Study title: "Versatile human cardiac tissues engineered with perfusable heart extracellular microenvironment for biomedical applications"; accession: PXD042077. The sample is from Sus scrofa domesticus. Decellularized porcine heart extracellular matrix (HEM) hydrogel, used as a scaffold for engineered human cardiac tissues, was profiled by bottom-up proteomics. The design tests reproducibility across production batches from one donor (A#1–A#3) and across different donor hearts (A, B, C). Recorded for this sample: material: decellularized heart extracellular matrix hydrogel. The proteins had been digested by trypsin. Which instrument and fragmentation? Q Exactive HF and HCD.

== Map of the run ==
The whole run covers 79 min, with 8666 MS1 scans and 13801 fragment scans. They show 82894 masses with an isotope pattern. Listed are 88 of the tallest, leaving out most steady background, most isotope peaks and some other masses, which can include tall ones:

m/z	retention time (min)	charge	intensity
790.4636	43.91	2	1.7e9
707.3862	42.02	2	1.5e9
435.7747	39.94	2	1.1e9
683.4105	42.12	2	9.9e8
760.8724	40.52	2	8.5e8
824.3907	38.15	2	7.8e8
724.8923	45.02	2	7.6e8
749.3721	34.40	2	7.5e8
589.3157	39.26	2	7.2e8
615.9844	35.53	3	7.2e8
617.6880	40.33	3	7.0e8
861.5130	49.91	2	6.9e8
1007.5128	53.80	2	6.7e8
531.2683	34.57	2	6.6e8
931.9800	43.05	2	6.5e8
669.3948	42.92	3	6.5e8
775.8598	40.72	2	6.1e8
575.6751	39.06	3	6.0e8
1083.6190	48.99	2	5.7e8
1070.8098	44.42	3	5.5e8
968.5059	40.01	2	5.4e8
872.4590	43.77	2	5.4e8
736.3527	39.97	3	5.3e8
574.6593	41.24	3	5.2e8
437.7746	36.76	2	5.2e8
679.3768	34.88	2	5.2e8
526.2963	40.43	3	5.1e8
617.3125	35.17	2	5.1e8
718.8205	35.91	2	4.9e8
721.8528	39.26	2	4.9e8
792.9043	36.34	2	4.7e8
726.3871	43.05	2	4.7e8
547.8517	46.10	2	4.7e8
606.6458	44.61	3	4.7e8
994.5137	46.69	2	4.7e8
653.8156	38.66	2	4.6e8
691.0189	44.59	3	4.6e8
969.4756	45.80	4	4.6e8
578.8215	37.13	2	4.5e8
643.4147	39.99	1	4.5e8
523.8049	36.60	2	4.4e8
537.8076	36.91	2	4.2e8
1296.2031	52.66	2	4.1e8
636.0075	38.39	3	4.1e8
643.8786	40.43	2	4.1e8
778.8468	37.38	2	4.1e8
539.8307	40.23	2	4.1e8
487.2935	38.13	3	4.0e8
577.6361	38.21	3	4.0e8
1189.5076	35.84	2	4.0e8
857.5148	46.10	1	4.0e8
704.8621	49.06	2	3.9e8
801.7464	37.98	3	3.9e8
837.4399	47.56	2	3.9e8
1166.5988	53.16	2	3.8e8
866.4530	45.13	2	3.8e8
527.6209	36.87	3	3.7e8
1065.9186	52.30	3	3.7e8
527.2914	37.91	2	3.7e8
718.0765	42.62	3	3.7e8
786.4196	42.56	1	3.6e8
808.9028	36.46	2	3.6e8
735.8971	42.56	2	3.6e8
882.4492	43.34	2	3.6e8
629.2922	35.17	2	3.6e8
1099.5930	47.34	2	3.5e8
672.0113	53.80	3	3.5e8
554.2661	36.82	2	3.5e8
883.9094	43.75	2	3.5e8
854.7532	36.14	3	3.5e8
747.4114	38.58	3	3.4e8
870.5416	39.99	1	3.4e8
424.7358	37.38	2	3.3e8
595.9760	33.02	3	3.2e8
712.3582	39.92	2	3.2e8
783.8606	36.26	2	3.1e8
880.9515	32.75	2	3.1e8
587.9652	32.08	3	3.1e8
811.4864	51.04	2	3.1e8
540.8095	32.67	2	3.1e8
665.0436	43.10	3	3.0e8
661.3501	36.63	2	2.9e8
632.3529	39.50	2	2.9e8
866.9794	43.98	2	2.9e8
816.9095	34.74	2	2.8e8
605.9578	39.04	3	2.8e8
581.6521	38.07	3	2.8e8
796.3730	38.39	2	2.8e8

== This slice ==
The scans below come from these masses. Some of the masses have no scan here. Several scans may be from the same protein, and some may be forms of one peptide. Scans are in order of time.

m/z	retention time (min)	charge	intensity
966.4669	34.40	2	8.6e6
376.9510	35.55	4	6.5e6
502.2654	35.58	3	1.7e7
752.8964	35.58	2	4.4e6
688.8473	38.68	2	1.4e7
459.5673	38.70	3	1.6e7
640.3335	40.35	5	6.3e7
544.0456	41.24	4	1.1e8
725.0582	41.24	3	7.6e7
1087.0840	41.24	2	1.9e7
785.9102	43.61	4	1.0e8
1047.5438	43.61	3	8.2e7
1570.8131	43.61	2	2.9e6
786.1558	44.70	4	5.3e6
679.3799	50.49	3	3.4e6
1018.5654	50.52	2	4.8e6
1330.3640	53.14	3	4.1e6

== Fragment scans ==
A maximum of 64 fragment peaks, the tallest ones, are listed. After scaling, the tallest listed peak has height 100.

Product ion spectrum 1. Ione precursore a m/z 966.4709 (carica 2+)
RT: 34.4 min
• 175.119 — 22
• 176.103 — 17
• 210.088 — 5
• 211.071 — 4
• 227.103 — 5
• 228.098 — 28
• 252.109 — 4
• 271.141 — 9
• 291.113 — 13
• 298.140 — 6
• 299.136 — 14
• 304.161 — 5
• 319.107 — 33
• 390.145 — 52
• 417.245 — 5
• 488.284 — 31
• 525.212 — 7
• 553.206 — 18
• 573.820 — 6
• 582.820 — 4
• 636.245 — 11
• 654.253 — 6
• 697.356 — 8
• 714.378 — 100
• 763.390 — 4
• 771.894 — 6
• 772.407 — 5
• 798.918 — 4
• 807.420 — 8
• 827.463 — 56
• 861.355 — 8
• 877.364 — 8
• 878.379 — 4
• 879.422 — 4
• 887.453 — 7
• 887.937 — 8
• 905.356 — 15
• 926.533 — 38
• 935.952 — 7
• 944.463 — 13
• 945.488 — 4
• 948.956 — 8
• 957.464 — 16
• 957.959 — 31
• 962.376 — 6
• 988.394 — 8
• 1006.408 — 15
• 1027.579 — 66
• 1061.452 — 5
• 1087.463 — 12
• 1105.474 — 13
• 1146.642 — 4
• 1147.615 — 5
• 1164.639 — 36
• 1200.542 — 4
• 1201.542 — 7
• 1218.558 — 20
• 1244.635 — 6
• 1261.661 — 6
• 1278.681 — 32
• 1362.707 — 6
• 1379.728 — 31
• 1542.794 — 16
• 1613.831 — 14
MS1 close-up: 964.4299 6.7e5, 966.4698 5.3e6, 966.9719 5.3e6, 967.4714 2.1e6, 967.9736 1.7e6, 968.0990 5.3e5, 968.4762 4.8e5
Marked peaks:
- y(1), 175.119
- y(2), 304.161
- y(3), 417.245
- y(4), 488.284
- y(6), 714.378
- y(7), 827.463
- y(8), 926.533
- y(9), 1027.579
- y(10), 1164.639
- y(10)^2, 582.820
- y(11), 1278.681
- y(12), 1379.728
- y(13), 1542.794
- y(13)^2, 771.894
- y(14), 1613.831
- y(14)^2, 807.420
- b(2), 319.107
- b(3), 390.145
- b(4), 553.206
- b(5), 654.253
- b(7), 905.356
- b(8), 1006.408
- b(9), 1105.474
- b(10), 1218.558
- y(6)-NH3, 697.356
- y(10)-NH3, 1147.615
- y(10)-H2O^2, 573.820
- y(11)-NH3, 1261.661
- y(12)-NH3, 1362.707
- y(13)-NH3^2, 763.390
- b(5)-H2O, 636.245
- b(8)-H2O, 988.394
- b(9)-H2O, 1087.463
- b(10)-H2O, 1200.542
- b(10)-NH3, 1201.542
- a(2), 291.113
- a(4), 525.212
- a(7), 877.364
- precursor-H2O^2, 957.464
- precursor-NH3^2, 957.959
- PE internal, 227.103
- NH internal, 252.109
- PEA internal, 298.140
Best match: (+57.02)-TC(+57.02)AYTNHTVLPEALER (confidence 85%)

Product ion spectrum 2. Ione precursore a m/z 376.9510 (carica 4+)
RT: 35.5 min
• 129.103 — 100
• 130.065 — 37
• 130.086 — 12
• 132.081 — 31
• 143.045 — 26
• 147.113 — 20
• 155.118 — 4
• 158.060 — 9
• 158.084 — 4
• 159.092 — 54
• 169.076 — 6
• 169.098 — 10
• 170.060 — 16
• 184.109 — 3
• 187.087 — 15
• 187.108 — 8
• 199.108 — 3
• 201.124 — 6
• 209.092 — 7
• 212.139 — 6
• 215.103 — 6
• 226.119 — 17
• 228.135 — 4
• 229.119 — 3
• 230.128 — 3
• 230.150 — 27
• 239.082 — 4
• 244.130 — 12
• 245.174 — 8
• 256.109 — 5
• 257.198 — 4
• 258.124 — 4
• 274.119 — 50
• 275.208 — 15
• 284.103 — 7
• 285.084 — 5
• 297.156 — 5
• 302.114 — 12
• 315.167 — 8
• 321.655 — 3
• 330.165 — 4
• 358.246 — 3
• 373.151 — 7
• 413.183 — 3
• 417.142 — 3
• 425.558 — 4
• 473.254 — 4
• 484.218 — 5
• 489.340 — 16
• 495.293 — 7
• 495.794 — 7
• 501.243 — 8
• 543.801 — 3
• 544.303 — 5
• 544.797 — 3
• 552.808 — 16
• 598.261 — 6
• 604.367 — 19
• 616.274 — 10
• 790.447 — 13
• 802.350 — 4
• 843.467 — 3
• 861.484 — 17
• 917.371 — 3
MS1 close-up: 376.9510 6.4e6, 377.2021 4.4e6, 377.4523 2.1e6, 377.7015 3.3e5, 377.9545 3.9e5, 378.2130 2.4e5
Marked peaks:
- y(1), 147.113
- y(2), 275.208
- y(4), 489.340
- y(4)^2, 245.174
- y(5), 604.367
- y(6), 790.447
- y(7), 861.484
- y(8)^2, 495.293
- y(9)^2, 552.808
- b(2), 215.103
- y(1)-H2O, 129.103
- y(1)-NH3, 130.086
- y(2)-H2O, 257.198
- y(3)-H2O, 358.246
- y(7)-H2O, 843.467
- y(9)-H2O^2, 543.801
- a(2), 187.108
- DKA internal, 315.167
- DIT internal, 330.165
- AWD internal, 373.151
- DWD internal, 417.142
- WDKA internal, 501.243
- imm. W, 159.092
- y(8)^2 M+1, 495.794
Best match: VDWDKAWDITKK (confidence 99%)

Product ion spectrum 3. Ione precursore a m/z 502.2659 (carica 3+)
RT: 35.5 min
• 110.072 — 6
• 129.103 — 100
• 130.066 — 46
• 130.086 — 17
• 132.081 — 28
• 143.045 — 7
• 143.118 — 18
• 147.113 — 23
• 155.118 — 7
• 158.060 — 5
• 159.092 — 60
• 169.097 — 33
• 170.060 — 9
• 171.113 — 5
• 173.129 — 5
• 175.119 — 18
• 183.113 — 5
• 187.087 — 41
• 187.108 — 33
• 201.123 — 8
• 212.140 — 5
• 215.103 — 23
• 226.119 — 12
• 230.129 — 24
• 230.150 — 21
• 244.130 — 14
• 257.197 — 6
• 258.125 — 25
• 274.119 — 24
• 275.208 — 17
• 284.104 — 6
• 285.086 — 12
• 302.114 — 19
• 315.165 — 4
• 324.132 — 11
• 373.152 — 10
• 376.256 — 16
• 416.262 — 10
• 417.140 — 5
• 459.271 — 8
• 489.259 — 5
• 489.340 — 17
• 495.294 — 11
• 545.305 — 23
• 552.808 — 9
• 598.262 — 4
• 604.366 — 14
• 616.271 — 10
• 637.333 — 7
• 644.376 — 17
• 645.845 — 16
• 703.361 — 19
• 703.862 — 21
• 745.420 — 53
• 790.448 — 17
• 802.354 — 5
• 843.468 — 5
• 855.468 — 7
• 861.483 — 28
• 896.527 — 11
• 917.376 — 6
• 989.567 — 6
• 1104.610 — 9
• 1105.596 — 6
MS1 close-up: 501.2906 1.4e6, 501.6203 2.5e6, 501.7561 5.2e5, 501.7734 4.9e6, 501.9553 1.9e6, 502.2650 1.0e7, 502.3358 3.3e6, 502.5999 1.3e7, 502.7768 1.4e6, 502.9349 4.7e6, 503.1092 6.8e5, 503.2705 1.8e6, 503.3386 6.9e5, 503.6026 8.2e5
The same neutral mass as scan 2, at another charge and at about the same time. The peaks in common include scan 2's y(1), y(2), y(4), y(5), y(6), y(7), y(8)^2 and y(9)^2.
Marked peaks:
- y(1), 147.113
- y(2), 275.208
- y(3), 376.256
- y(4), 489.340
- y(5), 604.366
- y(6), 790.448
- y(7), 861.483
- y(8)^2, 495.294
- y(9), 1104.610
- y(9)^2, 552.808
- y(10)^2, 645.845
- y(11)^2, 703.361
- b(2), 215.103
- y(1)-H2O, 129.103
- y(1)-NH3, 130.086
- y(2)-H2O, 257.197
- y(7)-H2O, 843.468
- y(10)-NH3^2, 637.333
- a(2), 187.108
- DKA internal, 315.165
- AWD internal, 373.152
- DWD internal, 417.140
- imm. W, 159.092
- y(11)^2 M+1, 703.862
Best match: VDWDKAWDITKK (confidence 99%)

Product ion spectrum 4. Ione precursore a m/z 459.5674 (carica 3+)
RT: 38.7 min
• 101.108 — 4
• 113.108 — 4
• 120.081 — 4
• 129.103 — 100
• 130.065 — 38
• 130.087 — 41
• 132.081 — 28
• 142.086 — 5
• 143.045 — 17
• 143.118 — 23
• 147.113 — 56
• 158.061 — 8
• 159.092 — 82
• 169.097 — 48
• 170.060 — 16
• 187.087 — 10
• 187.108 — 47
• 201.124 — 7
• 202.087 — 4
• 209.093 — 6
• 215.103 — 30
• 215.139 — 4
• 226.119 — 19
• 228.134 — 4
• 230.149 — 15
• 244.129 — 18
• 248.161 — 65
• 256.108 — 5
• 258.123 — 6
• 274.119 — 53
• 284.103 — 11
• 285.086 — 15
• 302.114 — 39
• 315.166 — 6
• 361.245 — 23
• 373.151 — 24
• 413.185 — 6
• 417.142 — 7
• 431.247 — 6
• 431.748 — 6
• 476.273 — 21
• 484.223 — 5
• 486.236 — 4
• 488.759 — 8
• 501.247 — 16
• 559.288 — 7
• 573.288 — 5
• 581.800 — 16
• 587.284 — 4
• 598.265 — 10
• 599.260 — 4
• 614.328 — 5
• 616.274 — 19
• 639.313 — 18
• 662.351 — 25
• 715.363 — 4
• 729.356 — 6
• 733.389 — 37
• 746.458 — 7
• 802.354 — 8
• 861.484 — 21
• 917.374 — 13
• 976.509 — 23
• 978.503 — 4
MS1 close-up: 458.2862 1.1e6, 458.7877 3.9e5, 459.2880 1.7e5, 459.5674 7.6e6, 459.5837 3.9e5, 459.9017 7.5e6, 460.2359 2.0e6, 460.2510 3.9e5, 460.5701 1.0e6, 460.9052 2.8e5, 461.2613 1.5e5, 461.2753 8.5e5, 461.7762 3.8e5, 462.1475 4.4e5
Compared with scan 2, the neutral mass is about 128.09 Da lighter. The peaks in common include scan 2's b(2) and y(1). Shifted by that mass, divided by the ion's charge: that scan's y(4) to 361.245 (y(3) here), y(5) to 476.273 (y(4) here), y(6) to 662.351 (y(5) here), y(7) to 733.389 (y(6) here), y(8)^2 to 431.247 (y(7)^2 here).
Marked peaks:
- y(1), 147.113
- y(2), 248.161
- y(3), 361.245
- y(4), 476.273
- y(5), 662.351
- y(6), 733.389
- y(7), 861.484
- y(7)^2, 431.247
- y(8), 976.509
- y(8)^2, 488.759
- y(9)^2, 581.800
- y(10)^2, 639.313
- b(2), 215.103
- y(1)-H2O, 129.103
- y(1)-NH3, 130.087
- y(2)-H2O, 230.149
- y(9)-NH3^2, 573.288
- a(2), 187.108
- IT internal, 215.139
- DK internal, 244.129
- AW internal, 258.123
- DW-CO internal, 274.119
- DW internal, 302.114
- DKA internal, 315.166
- AWD internal, 373.151
- DWD internal, 417.142
- AWDI internal, 486.236
- WDKA internal, 501.247
- imm. K, 101.108
- imm. W, 159.092
- y(7)^2 M+1, 431.748
Best match: VDWDKAWDITK (confidence 99%)

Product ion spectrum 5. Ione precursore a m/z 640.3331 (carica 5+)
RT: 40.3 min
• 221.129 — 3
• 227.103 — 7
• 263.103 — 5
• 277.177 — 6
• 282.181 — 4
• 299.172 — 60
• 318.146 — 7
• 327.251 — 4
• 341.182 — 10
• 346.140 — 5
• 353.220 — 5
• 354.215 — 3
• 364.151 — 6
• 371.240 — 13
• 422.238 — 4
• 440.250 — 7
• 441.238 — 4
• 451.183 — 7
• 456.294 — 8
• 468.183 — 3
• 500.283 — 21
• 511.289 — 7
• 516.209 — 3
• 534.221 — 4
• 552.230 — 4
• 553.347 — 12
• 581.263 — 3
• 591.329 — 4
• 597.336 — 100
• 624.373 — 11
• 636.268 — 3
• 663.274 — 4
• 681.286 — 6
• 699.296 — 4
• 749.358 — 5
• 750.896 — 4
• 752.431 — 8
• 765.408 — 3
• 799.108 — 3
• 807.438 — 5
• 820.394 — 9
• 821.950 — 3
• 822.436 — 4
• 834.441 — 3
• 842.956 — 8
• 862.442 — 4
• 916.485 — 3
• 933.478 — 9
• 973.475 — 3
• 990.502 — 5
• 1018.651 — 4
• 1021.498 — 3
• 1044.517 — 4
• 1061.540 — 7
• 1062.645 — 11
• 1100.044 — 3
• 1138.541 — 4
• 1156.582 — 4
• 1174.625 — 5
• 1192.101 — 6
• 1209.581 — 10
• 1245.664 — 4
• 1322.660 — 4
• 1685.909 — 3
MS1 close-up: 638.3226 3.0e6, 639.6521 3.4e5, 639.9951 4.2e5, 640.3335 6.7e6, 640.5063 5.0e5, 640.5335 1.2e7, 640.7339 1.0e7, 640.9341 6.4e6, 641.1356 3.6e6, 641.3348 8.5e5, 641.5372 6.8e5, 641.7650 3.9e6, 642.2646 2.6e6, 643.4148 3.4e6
Marked peaks:
- y(8)^2, 500.283
- y(24)^3, 916.485
- b(4), 451.183
- b(5), 552.230
- b(6), 699.296
- b(10), 1138.541
- b(11), 1209.581
- b(12), 1322.660
- b(20)^2, 1100.044
- b(21)^2, 1156.582
- b(22)^2, 1192.101
- b(3)-H2O, 318.146
- b(5)-H2O, 534.221
- b(6)-H2O, 681.286
Best match: TSFDTFPDKVAIQLNDTHPALAIPELM(+57.02)R (confidence 25%); or TSFDTFPDKVAIQLNDTHPALAIPE(+57.02)LMR (confidence 10%)

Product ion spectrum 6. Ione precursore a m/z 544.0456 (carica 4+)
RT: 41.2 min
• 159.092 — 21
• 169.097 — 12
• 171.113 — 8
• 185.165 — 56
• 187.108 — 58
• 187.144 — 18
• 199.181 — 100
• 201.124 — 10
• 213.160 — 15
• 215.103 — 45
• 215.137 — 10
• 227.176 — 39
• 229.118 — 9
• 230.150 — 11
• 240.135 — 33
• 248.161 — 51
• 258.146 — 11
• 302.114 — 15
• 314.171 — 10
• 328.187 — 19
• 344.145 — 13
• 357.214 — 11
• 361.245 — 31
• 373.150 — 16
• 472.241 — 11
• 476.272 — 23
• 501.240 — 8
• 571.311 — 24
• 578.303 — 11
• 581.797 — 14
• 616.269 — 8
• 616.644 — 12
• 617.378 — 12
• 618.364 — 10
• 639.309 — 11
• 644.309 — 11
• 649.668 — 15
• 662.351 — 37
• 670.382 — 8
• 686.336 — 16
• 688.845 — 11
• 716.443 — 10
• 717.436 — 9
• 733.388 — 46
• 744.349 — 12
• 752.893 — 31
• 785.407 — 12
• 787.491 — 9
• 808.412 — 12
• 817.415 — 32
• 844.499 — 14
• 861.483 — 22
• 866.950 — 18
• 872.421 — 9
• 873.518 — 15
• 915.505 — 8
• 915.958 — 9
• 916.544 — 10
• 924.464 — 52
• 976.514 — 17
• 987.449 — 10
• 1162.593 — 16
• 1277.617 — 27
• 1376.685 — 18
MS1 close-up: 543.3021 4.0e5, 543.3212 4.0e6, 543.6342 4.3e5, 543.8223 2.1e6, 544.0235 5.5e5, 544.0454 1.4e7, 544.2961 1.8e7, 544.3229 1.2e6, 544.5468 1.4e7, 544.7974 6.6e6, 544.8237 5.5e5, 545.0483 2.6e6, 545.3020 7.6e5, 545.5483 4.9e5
Against scan 4, the neutral mass is about 796.47 Da heavier. Shared peaks include that scan's y(3), y(4), y(5), y(6), y(7), y(8), y(9)^2 and y(10)^2.
Marked peaks:
- y(2), 248.161
- y(3), 361.245
- y(4), 476.272
- y(5), 662.351
- y(6), 733.388
- y(7), 861.483
- y(8), 976.514
- y(9), 1162.593
- y(9)^2, 581.797
- y(10), 1277.617
- y(10)^2, 639.309
- y(11), 1376.685
- y(11)^2, 688.845
- y(12)^2, 752.893
- y(13)^2, 817.415
- y(14)^2, 866.950
- y(14)^3, 578.303
- y(15)^2, 924.464
- y(15)^3, 616.644
- y(16)^3, 649.668
- b(2), 227.176
- y(2)-H2O, 230.150
- y(13)-H2O^2, 808.412
- y(15)-NH3^2, 915.958
- a(2), 199.181
- LV-CO internal, 185.165
- VD-CO internal, 187.108
- IT-CO internal, 187.144
- VE-CO internal, 201.124
- LV internal, 213.160
- VD internal, 215.103
- IT internal, 215.137
- VE internal, 229.118
- EK-H2O internal, 240.135
- EK internal, 258.146
- DW internal, 302.114
- VDV internal, 314.171
- LVD internal, 328.187
- DVE internal, 344.145
- VEK internal, 357.214
- AWD internal, 373.150
- DVEK internal, 472.241
- imm. W, 159.092
Best match: ILVDVEKVDWDKAWDITK (confidence 99%)

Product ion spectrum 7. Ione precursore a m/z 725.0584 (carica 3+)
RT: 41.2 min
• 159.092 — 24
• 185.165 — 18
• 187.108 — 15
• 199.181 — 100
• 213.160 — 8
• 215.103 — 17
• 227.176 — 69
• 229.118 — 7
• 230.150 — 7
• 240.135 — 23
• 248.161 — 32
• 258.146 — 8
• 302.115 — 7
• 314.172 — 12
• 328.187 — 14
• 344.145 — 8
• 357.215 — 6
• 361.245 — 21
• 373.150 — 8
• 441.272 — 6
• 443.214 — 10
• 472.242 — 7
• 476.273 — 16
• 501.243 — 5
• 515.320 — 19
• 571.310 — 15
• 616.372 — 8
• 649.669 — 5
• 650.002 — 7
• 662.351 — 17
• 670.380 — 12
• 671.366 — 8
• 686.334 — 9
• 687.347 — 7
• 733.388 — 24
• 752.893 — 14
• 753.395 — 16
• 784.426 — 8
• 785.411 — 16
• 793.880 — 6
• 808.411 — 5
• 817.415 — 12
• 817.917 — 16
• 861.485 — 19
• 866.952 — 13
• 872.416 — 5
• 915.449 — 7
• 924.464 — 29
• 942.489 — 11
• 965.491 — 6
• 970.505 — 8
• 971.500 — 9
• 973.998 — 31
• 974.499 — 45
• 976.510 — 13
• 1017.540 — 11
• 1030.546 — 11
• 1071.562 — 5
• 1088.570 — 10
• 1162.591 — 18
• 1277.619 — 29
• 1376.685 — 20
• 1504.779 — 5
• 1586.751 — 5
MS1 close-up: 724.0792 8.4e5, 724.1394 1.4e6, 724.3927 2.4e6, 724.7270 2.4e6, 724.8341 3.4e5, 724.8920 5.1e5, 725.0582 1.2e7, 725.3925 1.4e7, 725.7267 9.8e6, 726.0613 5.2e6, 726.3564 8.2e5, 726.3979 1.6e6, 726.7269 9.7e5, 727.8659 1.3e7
Same neutral mass as scan 6, in a different charge state and at about the same time. Recurring here: scan 6's y(9), y(10), y(11), y(12)^2, y(13)^2, y(14)^2, y(15)^2 and y(16)^3.
Marked peaks:
- y(2), 248.161
- y(3), 361.245
- y(4), 476.273
- y(5), 662.351
- y(6), 733.388
- y(7), 861.485
- y(8), 976.510
- y(9), 1162.591
- y(10), 1277.619
- y(11), 1376.685
- y(12), 1504.779
- y(12)^2, 752.893
- y(13)^2, 817.415
- y(14)^2, 866.952
- y(15)^2, 924.464
- y(16)^2, 973.998
- y(16)^3, 649.669
- y(17)^2, 1030.546
- b(2), 227.176
- b(4), 441.272
- y(2)-H2O, 230.150
- y(13)-H2O^2, 808.411
- y(16)-NH3^2, 965.491
- a(2), 199.181
- LV-CO internal, 185.165
- VD-CO internal, 187.108
- LV internal, 213.160
- VD internal, 215.103
- VE internal, 229.118
- EK-H2O internal, 240.135
- EK internal, 258.146
- DW internal, 302.115
- VDV internal, 314.172
- LVD internal, 328.187
- DVE internal, 344.145
- VEK internal, 357.215
- AWD internal, 373.150
- VDVE internal, 443.214
- DVEK internal, 472.242
- WDKA internal, 501.243
- imm. W, 159.092
- y(16)^3 M+1, 650.002
- y(12)^2 M+1, 753.395
- y(13)^2 M+1, 817.917
- y(16)^2 M+1, 974.499
Best match: ILVDVEKVDWDKAWDITK (confidence 99%)

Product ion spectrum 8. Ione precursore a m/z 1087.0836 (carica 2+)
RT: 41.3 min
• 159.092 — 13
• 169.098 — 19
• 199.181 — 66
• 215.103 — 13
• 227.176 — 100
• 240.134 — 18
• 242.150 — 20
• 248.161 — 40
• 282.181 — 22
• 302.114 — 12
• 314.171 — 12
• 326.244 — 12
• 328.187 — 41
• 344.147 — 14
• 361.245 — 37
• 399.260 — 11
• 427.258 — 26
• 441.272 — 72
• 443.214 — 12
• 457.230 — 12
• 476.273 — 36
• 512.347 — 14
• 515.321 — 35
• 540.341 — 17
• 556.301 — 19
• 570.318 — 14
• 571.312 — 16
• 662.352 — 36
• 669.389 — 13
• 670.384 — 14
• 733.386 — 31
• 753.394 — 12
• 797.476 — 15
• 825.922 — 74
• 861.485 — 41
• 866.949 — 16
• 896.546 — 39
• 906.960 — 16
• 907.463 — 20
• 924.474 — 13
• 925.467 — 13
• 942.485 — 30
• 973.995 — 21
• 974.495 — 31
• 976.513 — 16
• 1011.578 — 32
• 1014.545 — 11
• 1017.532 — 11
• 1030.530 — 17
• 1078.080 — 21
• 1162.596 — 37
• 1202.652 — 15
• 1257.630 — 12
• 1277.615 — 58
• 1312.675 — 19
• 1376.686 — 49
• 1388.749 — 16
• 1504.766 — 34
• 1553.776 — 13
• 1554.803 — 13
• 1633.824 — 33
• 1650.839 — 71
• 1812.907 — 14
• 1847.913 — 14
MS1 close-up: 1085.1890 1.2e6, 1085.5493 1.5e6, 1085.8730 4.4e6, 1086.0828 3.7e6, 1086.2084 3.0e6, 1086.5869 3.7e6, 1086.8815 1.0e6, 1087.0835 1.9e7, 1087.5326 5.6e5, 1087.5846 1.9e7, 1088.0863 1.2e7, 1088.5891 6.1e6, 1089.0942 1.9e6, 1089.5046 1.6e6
Same neutral mass as scan 6, at another charge and at about the same time. The peaks in common include scan 6's y(6), y(7), y(8), y(9), y(10), y(11), y(14)^2 and y(15)^2.
Marked peaks:
- y(2), 248.161
- y(3), 361.245
- y(4), 476.273
- y(5), 662.352
- y(6), 733.386
- y(7), 861.485
- y(8), 976.513
- y(9), 1162.596
- y(10), 1277.615
- y(11), 1376.686
- y(12), 1504.766
- y(13), 1633.824
- y(14)^2, 866.949
- y(15), 1847.913
- y(15)^2, 924.474
- y(16)^2, 973.995
- y(17)^2, 1030.530
- b(2), 227.176
- b(3), 326.244
- b(4), 441.272
- b(5), 540.341
- b(6), 669.389
- b(7), 797.476
- b(8), 896.546
- b(9), 1011.578
- b(11), 1312.675
- b(15), 1812.907
- b(15)^2, 906.960
- a(2), 199.181
- a(5), 512.347
- precursor-H2O^2, 1078.080
- VD internal, 215.103
- DW internal, 302.114
- VDV internal, 314.171
- LVD internal, 328.187
- DVE internal, 344.147
- LVDV internal, 427.258
- VDVE internal, 443.214
- imm. W, 159.092
- b(15)^2 M+1, 907.463
- y(16)^2 M+1, 974.495
Best match: ILVDVEKVDWDKAWDITK (confidence 99%)

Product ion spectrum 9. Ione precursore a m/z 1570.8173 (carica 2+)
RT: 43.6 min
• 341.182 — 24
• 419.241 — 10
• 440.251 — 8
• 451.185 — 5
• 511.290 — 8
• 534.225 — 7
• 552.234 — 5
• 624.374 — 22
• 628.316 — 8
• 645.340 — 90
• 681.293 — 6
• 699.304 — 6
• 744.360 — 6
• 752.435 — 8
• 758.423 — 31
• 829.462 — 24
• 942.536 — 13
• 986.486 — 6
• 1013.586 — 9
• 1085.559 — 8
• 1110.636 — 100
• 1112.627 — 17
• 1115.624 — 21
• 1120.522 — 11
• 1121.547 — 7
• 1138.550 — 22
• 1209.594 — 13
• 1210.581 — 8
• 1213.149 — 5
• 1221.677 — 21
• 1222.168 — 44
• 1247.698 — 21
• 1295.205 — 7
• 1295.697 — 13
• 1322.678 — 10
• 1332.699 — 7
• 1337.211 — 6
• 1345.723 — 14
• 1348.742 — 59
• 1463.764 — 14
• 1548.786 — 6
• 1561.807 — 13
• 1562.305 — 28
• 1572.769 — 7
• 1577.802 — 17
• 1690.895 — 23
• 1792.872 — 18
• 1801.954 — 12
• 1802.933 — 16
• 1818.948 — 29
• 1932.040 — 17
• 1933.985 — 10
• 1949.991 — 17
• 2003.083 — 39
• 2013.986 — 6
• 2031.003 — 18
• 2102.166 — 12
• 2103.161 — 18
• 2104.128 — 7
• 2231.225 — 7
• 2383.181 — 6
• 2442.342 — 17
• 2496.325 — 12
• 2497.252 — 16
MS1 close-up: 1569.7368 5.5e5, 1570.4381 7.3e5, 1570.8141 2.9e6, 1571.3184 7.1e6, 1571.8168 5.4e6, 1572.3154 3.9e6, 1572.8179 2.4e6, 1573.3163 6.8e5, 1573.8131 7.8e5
Marked peaks:
- y(3), 419.241
- y(5), 645.340
- y(6), 758.423
- y(7), 829.462
- y(8), 942.536
- y(9), 1013.586
- y(10), 1110.636
- y(11), 1247.698
- y(12), 1348.742
- y(13), 1463.764
- y(14), 1577.802
- y(15), 1690.895
- y(16), 1818.948
- y(17), 1932.040
- y(18), 2003.083
- y(19), 2102.166
- y(20)^2, 1115.624
- y(22), 2442.342
- y(22)^2, 1221.677
- y(23)^2, 1295.205
- y(24)^2, 1345.723
- b(4), 451.185
- b(5), 552.234
- b(6), 699.304
- b(10), 1138.550
- b(11), 1209.594
- b(12), 1322.678
- b(16), 1792.872
- b(18), 2031.003
- b(22), 2383.181
- b(23), 2496.325
- y(5)-NH3, 628.316
- y(16)-NH3, 1801.954
- y(22)-NH3^2, 1213.149
- y(24)-NH3^2, 1337.211
- b(5)-H2O, 534.225
- b(6)-H2O, 681.293
- b(10)-H2O, 1120.522
- b(18)-NH3, 2013.986
- precursor-H2O^2, 1561.807
- precursor-NH3^2, 1562.305
- PDK internal, 341.182
- PDKV internal, 440.251
- PDKVA internal, 511.290
- PDKVAI internal, 624.374
- y(22)^2 M+1, 1222.168
- y(23)^2 M+1, 1295.697
- y(19) M+1, 2103.161
Best match: TSFDTFPDKVAIQLNDTHPALAIPELMR (confidence 99%)

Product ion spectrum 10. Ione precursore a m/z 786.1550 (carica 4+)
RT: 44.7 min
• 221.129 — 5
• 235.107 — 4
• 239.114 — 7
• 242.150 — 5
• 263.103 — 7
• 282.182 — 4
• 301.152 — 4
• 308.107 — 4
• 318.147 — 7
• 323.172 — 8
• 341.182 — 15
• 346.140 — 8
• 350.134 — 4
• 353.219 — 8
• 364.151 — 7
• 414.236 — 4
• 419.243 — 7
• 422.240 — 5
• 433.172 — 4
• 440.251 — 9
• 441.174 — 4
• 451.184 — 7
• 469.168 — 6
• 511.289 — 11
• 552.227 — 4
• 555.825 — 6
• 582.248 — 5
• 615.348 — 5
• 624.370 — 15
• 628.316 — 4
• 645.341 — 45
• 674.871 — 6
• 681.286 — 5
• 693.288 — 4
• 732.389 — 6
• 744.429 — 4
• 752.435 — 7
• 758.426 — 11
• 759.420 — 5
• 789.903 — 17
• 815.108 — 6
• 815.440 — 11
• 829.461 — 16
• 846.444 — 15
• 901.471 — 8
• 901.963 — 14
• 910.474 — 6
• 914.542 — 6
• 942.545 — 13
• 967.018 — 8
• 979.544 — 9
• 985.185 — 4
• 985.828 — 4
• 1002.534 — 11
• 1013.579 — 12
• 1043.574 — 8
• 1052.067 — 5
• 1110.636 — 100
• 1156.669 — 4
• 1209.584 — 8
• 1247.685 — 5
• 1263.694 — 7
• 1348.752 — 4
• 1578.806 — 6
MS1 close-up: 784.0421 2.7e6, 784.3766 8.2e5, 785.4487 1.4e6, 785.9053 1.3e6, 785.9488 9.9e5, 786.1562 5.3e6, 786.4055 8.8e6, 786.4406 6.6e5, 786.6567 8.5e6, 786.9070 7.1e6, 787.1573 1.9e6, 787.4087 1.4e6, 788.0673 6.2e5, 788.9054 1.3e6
Compared with scan 9, this peptide measures about 0.97 Da heavier. The peaks in common include that scan's y(5), y(6), y(7), y(8), y(9), y(10), y(11) and y(12). Shifted by that mass: scan 9's y(14) to 1578.806.
Marked peaks:
- y(3), 419.243
- y(5), 645.341
- y(5)^2, 323.172
- y(6), 758.426
- y(7), 829.461
- y(8), 942.545
- y(9), 1013.579
- y(10), 1110.636
- y(10)^2, 555.825
- y(11), 1247.685
- y(12), 1348.752
- y(12)^2, 674.871
- y(13)^2, 732.389
- y(14), 1578.806
- y(14)^2, 789.903
- y(15)^2, 846.444
- y(16)^2, 910.474
- y(17)^2, 967.018
- y(18)^2, 1002.534
- y(19)^2, 1052.067
- y(22)^3, 815.108
- y(26)^3, 985.185
- b(4), 451.184
- b(5), 552.227
- b(11), 1209.584
- y(5)-NH3, 628.316
- y(11)-H2O^2, 615.348
- y(16)-H2O^2, 901.471
- y(16)-NH3^2, 901.963
- b(3)-H2O, 318.147
- b(4)-H2O, 433.172
- b(6)-H2O, 681.286
- SF internal, 235.107
- TH internal, 239.114
- IQ internal, 242.150
- FD internal, 263.103
- PAL internal, 282.182
- PDK internal, 341.182
- FDT-H2O internal, 346.140
- SFD internal, 350.134
- PALA internal, 353.219
- FDT internal, 364.151
- DKVA internal, 414.236
- PDKV internal, 440.251
- N(+0.98)DTH internal, 469.168
- PDKVA internal, 511.289
- PDKVAI internal, 624.370
- y(22)^3 M+1, 815.440
Best match: TSFDTFPDKVAIQLN(+0.98)DTHPALAIPELMR (confidence 99%)

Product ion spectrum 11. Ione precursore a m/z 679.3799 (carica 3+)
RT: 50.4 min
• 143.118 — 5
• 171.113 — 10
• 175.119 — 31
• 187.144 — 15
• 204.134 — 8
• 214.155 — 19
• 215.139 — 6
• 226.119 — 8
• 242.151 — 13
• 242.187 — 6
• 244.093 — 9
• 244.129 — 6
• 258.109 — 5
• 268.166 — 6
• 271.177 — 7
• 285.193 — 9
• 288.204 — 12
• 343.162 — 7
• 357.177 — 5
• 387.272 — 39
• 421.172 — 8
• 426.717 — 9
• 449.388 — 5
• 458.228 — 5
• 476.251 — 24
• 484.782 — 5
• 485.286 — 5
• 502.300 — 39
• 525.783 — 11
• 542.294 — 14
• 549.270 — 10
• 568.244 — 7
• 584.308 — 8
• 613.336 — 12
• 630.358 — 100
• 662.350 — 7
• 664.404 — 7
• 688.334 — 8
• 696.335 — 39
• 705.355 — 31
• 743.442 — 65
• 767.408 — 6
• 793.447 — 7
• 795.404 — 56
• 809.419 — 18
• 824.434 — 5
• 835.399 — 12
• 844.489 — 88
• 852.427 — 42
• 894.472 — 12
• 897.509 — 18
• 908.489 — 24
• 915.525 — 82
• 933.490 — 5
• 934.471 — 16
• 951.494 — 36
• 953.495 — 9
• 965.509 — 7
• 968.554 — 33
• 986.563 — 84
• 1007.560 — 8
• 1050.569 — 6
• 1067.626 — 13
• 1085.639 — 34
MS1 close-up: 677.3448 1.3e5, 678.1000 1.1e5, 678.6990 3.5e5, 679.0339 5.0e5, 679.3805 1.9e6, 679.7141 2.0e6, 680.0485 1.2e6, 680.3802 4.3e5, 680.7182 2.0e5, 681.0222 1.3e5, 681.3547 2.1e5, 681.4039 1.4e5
Marked peaks:
- y(1), 175.119
- y(2), 288.204
- y(3), 387.272
- y(4), 502.300
- y(5), 630.358
- y(6), 743.442
- y(7), 844.489
- y(8), 915.525
- y(9), 986.563
- y(10), 1085.639
- b(2), 285.193
- b(4), 542.294
- b(5), 705.355
- b(6), 852.427
- b(6)^2, 426.717
- b(7), 951.494
- b(7)^2, 476.251
- b(8), 1050.569
- b(8)^2, 525.783
- y(2)-NH3, 271.177
- y(5)-NH3, 613.336
- y(8)-H2O, 897.509
- y(9)-H2O, 968.554
- y(9)-H2O^2, 484.782
- y(10)-H2O, 1067.626
- b(2)-NH3, 268.166
- b(5)-NH3, 688.334
- b(6)-NH3, 835.399
- b(7)-H2O, 933.490
- b(7)-NH3, 934.471
- a(6), 824.434
- VA-CO internal, 143.118
- VA internal, 171.113
- TL-CO internal, 187.144
- LQ-CO internal, 214.155
- TL internal, 215.139
- AAT-H2O internal, 226.119
- LQ internal, 242.151
- QD internal, 244.093
- AAT internal, 244.129
- QE internal, 258.109
- QDV internal, 343.162
- LQD internal, 357.177
- QEY internal, 421.172
- TLQD internal, 458.228
- KQEY internal, 549.270
- QEYF internal, 568.244
- y(9)-H2O^2 M+1, 485.286
Best match: (+43.01)-LKQEYFVVAATLQDVIR (confidence 85%)

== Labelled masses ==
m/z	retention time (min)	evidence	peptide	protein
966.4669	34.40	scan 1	(+57.02)-TC(+57.02)AYTNHTVLPEALER	Alpha-1,4 glucan phosphorylase (A0A4X1V5I1)
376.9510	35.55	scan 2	VDWDKAWDITKK	Alpha-1,4 glucan phosphorylase (A0A4X1V5I1)
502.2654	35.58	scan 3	VDWDKAWDITKK	Alpha-1,4 glucan phosphorylase (A0A4X1V5I1)
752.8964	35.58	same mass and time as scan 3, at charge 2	VDWDKAWDITKK	Alpha-1,4 glucan phosphorylase (A0A4X1V5I1)
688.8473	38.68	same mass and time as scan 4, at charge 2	VDWDKAWDITK	Alpha-1,4 glucan phosphorylase (A0A4X1V5I1)
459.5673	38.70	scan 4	VDWDKAWDITK	Alpha-1,4 glucan phosphorylase (A0A4X1V5I1)
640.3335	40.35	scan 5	TSFDTFPDKVAIQLNDTHPALAIPELM(+57.02)R (only a guess)	Alpha-1,4 glucan phosphorylase (A0A4X1V5I1), if the peptide is right
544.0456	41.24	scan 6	ILVDVEKVDWDKAWDITK	Alpha-1,4 glucan phosphorylase (A0A4X1V5I1)
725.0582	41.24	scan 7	ILVDVEKVDWDKAWDITK	Alpha-1,4 glucan phosphorylase (A0A4X1V5I1)
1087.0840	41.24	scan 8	ILVDVEKVDWDKAWDITK	Alpha-1,4 glucan phosphorylase (A0A4X1V5I1)
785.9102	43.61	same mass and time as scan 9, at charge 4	TSFDTFPDKVAIQLNDTHPALAIPELMR	Alpha-1,4 glucan phosphorylase (A0A4X1V5I1)
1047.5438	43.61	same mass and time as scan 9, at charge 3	TSFDTFPDKVAIQLNDTHPALAIPELMR	Alpha-1,4 glucan phosphorylase (A0A4X1V5I1)
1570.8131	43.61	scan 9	TSFDTFPDKVAIQLNDTHPALAIPELMR	Alpha-1,4 glucan phosphorylase (A0A4X1V5I1)
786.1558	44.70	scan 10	TSFDTFPDKVAIQLN(+0.98)DTHPALAIPELMR	Alpha-1,4 glucan phosphorylase (A0A4X1V5I1)
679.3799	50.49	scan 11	(+43.01)-LKQEYFVVAATLQDVIR	Alpha-1,4 glucan phosphorylase (A0A4X1V5I1)
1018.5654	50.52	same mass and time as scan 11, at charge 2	(+43.01)-LKQEYFVVAATLQDVIR	Alpha-1,4 glucan phosphorylase (A0A4X1V5I1)
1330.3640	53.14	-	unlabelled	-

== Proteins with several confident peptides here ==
- Scans 1, 2, 3, 4, 6, 7, 8, 9, 10 and 11: 6 peptides of Alpha-1,4 glucan phosphorylase (A0A4X1V5I1). These scans cover residues 294-310 and 325-387 of its 843 residues. Scan 5 may belong here too.